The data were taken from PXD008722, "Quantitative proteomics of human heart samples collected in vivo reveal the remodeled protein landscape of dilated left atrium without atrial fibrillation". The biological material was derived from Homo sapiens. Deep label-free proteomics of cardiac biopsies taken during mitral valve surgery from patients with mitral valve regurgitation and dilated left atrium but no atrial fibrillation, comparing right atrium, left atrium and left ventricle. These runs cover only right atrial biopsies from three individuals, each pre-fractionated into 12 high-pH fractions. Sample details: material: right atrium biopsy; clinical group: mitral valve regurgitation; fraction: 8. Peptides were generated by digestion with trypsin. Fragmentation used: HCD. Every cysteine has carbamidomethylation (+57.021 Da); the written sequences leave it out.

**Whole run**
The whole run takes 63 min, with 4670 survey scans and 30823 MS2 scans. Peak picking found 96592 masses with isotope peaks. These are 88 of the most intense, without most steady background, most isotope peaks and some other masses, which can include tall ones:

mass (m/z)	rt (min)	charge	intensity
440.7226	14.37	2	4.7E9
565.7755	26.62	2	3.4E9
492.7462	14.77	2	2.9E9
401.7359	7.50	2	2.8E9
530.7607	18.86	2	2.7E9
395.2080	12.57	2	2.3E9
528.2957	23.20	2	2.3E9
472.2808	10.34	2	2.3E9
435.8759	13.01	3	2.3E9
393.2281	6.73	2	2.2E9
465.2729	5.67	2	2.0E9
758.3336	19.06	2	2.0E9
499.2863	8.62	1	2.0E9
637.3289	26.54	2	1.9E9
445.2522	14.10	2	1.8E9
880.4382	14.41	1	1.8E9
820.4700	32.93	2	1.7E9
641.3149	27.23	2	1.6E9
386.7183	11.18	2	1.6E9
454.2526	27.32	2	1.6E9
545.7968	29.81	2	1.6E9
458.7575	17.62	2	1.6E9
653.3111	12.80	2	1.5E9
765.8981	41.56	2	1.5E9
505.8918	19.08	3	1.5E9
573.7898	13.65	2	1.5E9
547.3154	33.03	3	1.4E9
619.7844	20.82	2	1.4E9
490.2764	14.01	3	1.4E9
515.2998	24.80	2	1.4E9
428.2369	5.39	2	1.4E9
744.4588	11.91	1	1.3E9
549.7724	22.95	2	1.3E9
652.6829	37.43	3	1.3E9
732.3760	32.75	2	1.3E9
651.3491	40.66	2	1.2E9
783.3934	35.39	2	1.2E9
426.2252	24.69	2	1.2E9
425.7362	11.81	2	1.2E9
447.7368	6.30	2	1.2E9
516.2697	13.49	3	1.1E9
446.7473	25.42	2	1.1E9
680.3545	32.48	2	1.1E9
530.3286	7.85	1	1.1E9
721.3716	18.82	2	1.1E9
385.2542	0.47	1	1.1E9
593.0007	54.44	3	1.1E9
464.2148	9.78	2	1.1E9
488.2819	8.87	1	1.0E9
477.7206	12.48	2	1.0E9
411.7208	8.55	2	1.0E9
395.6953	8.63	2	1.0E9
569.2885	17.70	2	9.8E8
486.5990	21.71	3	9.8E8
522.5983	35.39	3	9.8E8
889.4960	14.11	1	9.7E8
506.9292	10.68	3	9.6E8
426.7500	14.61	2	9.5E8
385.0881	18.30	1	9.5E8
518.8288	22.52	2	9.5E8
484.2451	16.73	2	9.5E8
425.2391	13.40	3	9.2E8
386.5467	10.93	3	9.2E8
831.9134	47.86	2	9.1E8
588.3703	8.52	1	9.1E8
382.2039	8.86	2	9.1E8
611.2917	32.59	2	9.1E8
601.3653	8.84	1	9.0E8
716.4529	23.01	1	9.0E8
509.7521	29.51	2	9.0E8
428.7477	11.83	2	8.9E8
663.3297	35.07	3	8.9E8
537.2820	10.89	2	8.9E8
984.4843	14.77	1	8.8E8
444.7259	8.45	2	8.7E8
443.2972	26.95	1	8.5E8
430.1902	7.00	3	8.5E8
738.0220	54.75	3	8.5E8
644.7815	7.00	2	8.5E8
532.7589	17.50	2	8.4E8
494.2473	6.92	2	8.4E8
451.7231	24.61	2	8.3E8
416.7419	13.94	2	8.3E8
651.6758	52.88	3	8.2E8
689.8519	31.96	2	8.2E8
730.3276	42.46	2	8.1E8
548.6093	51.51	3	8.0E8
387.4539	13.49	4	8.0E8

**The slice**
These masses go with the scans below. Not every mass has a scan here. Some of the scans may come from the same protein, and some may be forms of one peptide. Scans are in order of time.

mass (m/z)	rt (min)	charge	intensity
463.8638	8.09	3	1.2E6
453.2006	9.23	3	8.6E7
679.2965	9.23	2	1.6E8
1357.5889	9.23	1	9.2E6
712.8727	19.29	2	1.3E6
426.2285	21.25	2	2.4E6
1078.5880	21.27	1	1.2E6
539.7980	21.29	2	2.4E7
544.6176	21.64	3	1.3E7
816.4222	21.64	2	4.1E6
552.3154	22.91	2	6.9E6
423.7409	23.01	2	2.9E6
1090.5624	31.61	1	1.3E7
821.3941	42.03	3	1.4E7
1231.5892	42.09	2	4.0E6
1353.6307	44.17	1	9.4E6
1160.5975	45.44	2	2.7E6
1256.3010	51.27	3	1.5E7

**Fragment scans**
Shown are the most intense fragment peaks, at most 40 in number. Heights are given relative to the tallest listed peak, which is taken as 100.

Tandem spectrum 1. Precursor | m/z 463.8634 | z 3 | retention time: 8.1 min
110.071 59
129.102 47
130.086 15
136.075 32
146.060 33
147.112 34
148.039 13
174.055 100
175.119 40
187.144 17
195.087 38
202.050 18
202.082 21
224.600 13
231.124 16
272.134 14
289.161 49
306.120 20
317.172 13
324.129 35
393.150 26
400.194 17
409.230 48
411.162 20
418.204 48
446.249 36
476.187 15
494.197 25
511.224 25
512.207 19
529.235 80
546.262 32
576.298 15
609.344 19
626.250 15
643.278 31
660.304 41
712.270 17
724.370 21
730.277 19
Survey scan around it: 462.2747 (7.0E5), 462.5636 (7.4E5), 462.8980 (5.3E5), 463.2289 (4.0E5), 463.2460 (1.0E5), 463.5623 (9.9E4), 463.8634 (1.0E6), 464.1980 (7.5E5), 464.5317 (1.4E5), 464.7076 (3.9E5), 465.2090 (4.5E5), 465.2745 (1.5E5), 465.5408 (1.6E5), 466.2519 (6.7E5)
Ion assignments: y1 +R = 175.12, y2 +N = 289.16, y3 +E = 418.20, y4 +Q = 546.26, y5 +N = 660.30, b2 +HG = 195.09, b3 +E = 324.13, b4 +S = 411.16, b5 +T = 512.21, b6 +W(diox) = 730.28, y2-NH3 = 272.13, y3-H2O = 400.19, y4-NH3 = 529.24, y5-NH3 = 643.28, b3-H2O = 306.12, b4-H2O = 393.15, b5-H2O = 494.20, b6-H2O = 712.27, H immonium = 110.07
Possible identities: {"HGESTW(diox)NQENR": 0.90}
Protein: Phosphoglycerate mutase 2 (PGAM2, P15259)

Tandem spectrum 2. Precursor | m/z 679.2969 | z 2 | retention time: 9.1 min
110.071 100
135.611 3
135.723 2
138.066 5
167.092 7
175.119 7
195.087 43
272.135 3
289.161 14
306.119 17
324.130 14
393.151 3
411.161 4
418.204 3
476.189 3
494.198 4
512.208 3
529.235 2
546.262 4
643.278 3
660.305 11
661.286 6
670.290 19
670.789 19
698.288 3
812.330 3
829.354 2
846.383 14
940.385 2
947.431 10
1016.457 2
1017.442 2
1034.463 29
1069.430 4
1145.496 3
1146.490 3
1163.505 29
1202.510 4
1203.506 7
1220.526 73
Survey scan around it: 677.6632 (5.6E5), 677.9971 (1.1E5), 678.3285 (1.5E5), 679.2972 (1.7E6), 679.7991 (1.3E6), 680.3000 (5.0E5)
Compared with scan 1, the neutral mass is about 31.99 Da lighter. Recurring here: that scan's b3, b4, b5, y1, y2, y3, y4 and y5. Moved by the same mass: scan 1's b6 to 698.29.
Ion assignments: y1 +R = 175.12, y2 +N = 289.16, y3 +E = 418.20, y4 +Q = 546.26, y5 +N = 660.31, y6 +W = 846.38, y7 +T = 947.43, y8 +S = 1034.46, y9 +E = 1163.51, y10 +G = 1220.53, b2 +HG = 195.09, b3 +E = 324.13, b4 +S = 411.16, b5 +T = 512.21, b6 +W = 698.29, b7 +N = 812.33, b8 +Q = 940.39, b9 +E = 1069.43, y2-NH3 = 272.14, y4-NH3 = 529.24, y5-NH3 = 643.28, y6-NH3 = 829.35, y8-H2O = 1016.46, y8-NH3 = 1017.44, y9-H2O = 1145.50, y10-H2O = 1202.51, y10-NH3 = 1203.51, b3-H2O = 306.12, b4-H2O = 393.15, b5-H2O = 494.20, a2 = 167.09, prec-H2O++ = 670.29, prec-NH3++ = 670.79, H immonium = 110.07, y9-H2O iso1 = 1146.49
Possible identities: {"HGESTWNQENR": 0.99}
Protein: Phosphoglycerate mutase 2 (PGAM2, P15259)

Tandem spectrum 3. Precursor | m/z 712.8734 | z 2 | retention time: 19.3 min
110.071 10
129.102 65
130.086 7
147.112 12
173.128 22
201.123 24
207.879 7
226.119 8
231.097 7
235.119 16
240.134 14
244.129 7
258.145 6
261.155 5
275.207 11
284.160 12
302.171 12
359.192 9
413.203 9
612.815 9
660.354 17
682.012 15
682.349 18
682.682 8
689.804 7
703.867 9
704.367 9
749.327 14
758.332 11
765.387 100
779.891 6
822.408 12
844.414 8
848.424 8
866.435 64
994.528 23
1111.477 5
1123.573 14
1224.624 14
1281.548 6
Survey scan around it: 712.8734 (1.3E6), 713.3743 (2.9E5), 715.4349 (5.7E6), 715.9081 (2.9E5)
Ion assignments: y7 = 765.39, y8 +T = 866.44, y9 +K = 994.53, y10 +E = 1123.57, y11 +T = 1224.62, y11++ = 612.82, b2 +SL = 201.12, b3 +T = 302.17, b6 +EKT = 660.35, y8-H2O = 848.42, b3-H2O = 284.16, b4-H2O = 413.20, a2 = 173.13, prec-H2O++ = 703.87, int. TE = 231.10, int. EK-H2O = 240.13, int. EK = 258.15, int. TEK = 359.19, prec-H2O++ iso1 = 704.37
Possible identities: {"SLTEKTPTGTFSR": 0.90}
Protein: Leiomodin-2 (LMOD2, Q6P5Q4)

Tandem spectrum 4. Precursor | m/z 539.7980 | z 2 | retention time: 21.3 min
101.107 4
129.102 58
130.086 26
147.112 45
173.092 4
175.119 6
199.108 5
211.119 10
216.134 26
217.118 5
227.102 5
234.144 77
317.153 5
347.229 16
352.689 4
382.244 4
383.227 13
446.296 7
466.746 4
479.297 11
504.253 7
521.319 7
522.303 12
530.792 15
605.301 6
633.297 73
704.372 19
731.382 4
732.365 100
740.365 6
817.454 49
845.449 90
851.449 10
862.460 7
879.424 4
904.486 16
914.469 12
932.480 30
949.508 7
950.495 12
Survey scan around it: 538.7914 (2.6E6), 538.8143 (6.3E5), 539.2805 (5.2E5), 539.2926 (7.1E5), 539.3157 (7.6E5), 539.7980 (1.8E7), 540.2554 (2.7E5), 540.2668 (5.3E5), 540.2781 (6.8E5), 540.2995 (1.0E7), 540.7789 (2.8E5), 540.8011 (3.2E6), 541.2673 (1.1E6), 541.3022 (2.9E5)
Ion assignments: y1 +K = 147.11, y2 +S = 234.14, y3 +L = 347.23, y4 +V = 446.30, y7 +FEE = 851.45, b4 = 504.25, b5 +E = 633.30, b5++ = 317.15, b6 +V = 732.37, b7 +L = 845.45, b8 +S = 932.48, b8++ = 466.75, y1-H2O = 129.10, y1-NH3 = 130.09, y2-H2O = 216.13, y2-NH3 = 217.12, b2-NH3 = 211.12, b8-H2O = 914.47, a5 = 605.30, a6 = 704.37, a7 = 817.45, a8 = 904.49, prec-H2O++ = 530.79, K immonium = 101.11
Possible identities: {"ARFEEVLSK": 0.99}
Protein: Protein Niban 2 (NIBAN2, Q96TA1)

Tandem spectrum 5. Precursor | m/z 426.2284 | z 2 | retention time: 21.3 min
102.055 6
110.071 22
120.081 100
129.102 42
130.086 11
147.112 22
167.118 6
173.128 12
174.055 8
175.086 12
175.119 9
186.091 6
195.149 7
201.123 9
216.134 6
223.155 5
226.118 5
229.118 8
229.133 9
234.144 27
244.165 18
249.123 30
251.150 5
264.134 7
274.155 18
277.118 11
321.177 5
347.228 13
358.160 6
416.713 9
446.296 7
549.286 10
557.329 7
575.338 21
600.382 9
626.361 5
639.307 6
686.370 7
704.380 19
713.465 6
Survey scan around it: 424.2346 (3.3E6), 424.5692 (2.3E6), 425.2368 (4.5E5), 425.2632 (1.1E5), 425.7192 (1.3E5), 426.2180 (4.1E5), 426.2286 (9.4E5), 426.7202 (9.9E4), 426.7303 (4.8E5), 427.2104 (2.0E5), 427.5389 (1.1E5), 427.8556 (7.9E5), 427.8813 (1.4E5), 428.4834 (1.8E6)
Against scan 4, this peptide measures about 227.14 Da lighter. Shared peaks include scan 4's y1, y2, y3 and y4. Shifted by that mass: scan 4's b4 to 277.12 (b2 here).
Ion assignments: y1 +K = 147.11, y2 +S = 234.14, y3 +L = 347.23, y4 +V = 446.30, y5 +E = 575.34, y6 +E = 704.38, b2 +FE = 277.12, y1-H2O = 129.10, y1-NH3 = 130.09, y2-H2O = 216.13, y5-H2O = 557.33, y6-H2O = 686.37, a2 = 249.12, int. LS-CO = 173.13, int. LS = 201.12, int. EV = 229.12, int. EEV = 358.16, E immonium = 102.06, F immonium = 120.08
Possible identities: {"FEEVLSK": 0.75, "FEEVISK": 0.25}
The I/L forms fit the peaks equally well.
Protein: Protein Niban 2 (NIBAN2, Q96TA1) (or a close relative)

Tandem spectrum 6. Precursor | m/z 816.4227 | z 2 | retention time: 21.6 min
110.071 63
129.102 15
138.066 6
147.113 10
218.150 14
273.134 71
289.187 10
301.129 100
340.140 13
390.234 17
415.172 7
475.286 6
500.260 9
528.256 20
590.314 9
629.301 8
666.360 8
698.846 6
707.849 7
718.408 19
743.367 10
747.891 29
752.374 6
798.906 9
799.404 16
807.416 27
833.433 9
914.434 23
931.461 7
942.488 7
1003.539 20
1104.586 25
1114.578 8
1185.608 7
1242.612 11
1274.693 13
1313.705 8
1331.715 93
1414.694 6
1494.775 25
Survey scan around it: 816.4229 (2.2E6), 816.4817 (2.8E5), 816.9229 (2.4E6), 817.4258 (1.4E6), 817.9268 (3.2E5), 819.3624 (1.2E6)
Ion assignments: y1 +K = 147.11, y2 +A = 218.15, y3 +A = 289.19, y4 +T = 390.23, y6 +AE = 590.31, y7 +K = 718.41, y8 +N(deam) = 833.43, y10 +GL = 1003.54, y11 +T = 1104.59, y13 +GL = 1274.69, y14 +G = 1331.72, y14++ = 666.36, y15 +Y = 1494.78, y15++ = 747.89, b2 +HY = 301.13, b4 +GG = 415.17, b5 +L = 528.26, b6 +T = 629.30, b8 +GL = 799.40, b9 +N(deam) = 914.43, b12 +KAE = 1242.61, b14 +TA = 1414.69, b14++ = 707.85, b15++ +A = 743.37, y1-H2O = 129.10, y14-H2O = 1313.71, b3-H2O = 340.14, b14-H2O++ = 698.85, a2 = 273.13, a5 = 500.26, prec-H2O++ = 807.42, H immonium = 110.07
Possible identities: {"HYGGLTGLN(deam)KAETAAK": 0.99}
Protein: Phosphoglycerate mutase 2 (PGAM2, P15259) (or a close relative)

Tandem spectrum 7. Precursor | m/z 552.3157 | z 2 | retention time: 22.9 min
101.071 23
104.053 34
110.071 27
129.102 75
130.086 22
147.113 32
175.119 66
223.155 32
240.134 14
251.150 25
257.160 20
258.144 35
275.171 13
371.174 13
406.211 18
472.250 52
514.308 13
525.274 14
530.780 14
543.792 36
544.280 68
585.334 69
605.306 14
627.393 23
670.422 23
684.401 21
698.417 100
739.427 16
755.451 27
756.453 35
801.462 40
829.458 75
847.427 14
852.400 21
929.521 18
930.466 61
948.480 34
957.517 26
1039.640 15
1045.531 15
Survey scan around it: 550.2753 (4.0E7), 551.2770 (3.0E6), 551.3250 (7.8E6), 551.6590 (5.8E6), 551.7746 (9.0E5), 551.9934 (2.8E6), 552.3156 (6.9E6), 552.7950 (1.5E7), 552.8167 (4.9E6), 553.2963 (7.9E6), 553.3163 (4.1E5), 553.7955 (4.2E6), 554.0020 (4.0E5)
Ion assignments: y1 +K = 147.11, y2 +Q = 275.17, y3 +M = 406.21, b4 = 472.25, b5 +I = 585.33, b6 +I = 698.42, b7 +M = 829.46, b8 +Q = 957.52, y1-H2O = 129.10, y1-NH3 = 130.09, y2-H2O = 257.16, y2-NH3 = 258.14, a6 = 670.42, a7 = 801.46, a8 = 929.52, Q immonium = 101.07, M immonium = 104.05
Possible identities: {"RVTDIIMQK": 0.99}
Protein: Kinesin-like protein KIF21A (KIF21A, Q7Z4S6)
Probably mixed in: RTIEALMDR/2 at m/z 552.79, with y1 = 175.12, y5 = 605.31, b6 = 684.40, y7 = 847.43, b8 = 930.47, y8 = 948.48

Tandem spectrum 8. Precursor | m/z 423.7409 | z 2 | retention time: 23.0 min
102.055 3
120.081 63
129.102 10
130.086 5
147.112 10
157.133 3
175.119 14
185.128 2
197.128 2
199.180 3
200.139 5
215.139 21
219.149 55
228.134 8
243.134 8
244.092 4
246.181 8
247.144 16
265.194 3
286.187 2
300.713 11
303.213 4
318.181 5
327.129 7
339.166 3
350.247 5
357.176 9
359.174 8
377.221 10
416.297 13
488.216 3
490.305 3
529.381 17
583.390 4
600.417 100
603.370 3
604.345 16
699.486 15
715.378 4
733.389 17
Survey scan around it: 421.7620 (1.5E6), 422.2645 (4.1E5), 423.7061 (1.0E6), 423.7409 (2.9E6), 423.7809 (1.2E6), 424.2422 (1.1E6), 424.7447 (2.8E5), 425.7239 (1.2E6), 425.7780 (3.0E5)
Ion assignments: y1 +K = 147.11, y2 +V = 246.18, y3 +M = 377.22, y4 +I = 490.31, y5 +N = 604.35, y6 +E = 733.39, b2 +LE = 243.13, b3 +N = 357.18, y1-H2O = 129.10, y1-NH3 = 130.09, y6-H2O = 715.38, b3-H2O = 339.17, a2 = 215.14, int. NIM = 359.17, int. ENIM = 488.22, E immonium = 102.06
Possible identities: {"LENIMVK": 0.99}
Protein: Serine/threonine-protein kinase 33 (STK33, Q9BYT3)

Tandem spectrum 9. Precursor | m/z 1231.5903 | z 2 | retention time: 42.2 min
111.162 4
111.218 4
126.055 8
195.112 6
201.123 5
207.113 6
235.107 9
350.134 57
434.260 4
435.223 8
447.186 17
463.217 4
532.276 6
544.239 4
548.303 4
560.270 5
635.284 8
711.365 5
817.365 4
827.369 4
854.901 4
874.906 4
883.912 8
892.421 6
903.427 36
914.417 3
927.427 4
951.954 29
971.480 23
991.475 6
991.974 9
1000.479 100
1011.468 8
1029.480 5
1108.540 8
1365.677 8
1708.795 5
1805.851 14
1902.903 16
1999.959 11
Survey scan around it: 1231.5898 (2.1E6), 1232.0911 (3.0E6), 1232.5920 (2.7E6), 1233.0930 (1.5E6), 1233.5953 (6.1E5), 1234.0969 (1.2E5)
Ion assignments: y4 = 434.26, y5 +N = 548.30, y6 +Y = 711.37, y8 +PY = 971.48, y9 +H = 1108.54, y11 +EK = 1365.68, y14 +PMD = 1708.80, y14++ = 854.90, y15 +P = 1805.85, y15++ = 903.43, y16 +P = 1902.90, y16++ = 951.95, y17 +P = 1999.96, y17++ = 1000.48, b2 +SF = 235.11, b3 +D = 350.13, b4 +I = 463.22, b5 +P = 560.27, y17-H2O++ = 991.48, y17-NH3++ = 991.97, a2 = 207.11, a4 = 435.22, a5 = 532.28, int. PP = 195.11, int. SI = 201.12, int. PPPPMD = 635.28
Possible identities: {"SFDIPPPPMDEKHPYYNSISK": 0.99}
Protein: Phosphoglycerate mutase 2 (PGAM2, P15259)

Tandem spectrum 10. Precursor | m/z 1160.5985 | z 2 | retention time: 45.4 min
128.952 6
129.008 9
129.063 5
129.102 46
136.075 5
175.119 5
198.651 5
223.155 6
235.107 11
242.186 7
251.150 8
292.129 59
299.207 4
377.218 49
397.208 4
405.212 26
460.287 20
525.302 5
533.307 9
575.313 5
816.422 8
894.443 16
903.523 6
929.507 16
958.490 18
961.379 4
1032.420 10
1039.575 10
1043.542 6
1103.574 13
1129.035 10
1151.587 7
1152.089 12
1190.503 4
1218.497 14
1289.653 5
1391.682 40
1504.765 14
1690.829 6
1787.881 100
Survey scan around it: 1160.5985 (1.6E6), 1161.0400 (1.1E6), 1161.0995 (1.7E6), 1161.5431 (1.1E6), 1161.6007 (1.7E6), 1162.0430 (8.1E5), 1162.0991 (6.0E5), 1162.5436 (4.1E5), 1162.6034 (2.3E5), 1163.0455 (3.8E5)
Ion assignments: none
Possible identities: not identified

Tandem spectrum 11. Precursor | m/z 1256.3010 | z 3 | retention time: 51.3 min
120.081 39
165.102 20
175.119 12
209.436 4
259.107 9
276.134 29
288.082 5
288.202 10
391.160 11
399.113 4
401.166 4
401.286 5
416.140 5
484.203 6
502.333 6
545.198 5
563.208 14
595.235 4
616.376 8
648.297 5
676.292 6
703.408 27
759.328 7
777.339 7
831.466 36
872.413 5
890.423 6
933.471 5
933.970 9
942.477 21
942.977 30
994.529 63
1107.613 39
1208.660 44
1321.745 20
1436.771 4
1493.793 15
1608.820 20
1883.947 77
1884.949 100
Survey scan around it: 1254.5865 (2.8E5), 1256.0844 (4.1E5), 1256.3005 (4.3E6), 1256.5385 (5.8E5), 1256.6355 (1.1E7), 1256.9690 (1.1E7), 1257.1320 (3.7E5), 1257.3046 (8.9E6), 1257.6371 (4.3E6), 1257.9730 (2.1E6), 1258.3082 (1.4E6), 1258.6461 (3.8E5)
Ion assignments: none
Possible identities: none found

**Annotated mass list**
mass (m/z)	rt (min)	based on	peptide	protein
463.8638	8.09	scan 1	HGESTW(diox)NQENR	PGAM2
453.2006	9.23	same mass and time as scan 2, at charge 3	HGESTWNQENR	PGAM2
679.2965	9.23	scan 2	HGESTWNQENR	PGAM2
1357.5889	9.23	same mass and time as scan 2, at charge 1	HGESTWNQENR	PGAM2
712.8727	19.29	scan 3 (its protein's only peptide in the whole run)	SLTEKTPTGTFSR	LMOD2 (rests on one peptide)
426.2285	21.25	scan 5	FEEVLSK (I or L uncertain)	NIBAN2 (or a close relative)
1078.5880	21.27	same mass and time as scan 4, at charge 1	ARFEEVLSK	NIBAN2
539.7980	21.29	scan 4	ARFEEVLSK	NIBAN2
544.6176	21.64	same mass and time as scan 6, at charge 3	HYGGLTGLN(deam)KAETAAK	PGAM2 (or a close relative)
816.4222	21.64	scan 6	HYGGLTGLN(deam)KAETAAK	PGAM2 (or a close relative)
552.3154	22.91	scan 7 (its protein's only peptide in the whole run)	RVTDIIMQK	KIF21A (rests on one peptide)
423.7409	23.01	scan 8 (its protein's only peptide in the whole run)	LENIMVK	STK33 (rests on one peptide)
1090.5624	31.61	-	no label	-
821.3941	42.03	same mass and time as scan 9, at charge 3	SFDIPPPPMDEKHPYYNSISK	PGAM2
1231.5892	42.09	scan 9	SFDIPPPPMDEKHPYYNSISK	PGAM2
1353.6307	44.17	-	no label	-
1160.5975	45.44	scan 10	no label	-
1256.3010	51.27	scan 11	no label	-

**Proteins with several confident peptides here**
- Scans 1, 2, 6 and 9: 3 peptides of Phosphoglycerate mutase 2 (PGAM2, P15259). These scans cover residues 11-21, 91-106 and 118-138 of its 253 residues. 1 of the peptides could also come from a close relative.
- Scans 4 and 5: 2 peptides of Protein Niban 2 (NIBAN2, Q96TA1). These scans cover residues 285-293 of its 746 residues. 1 of the peptides could also come from a close relative.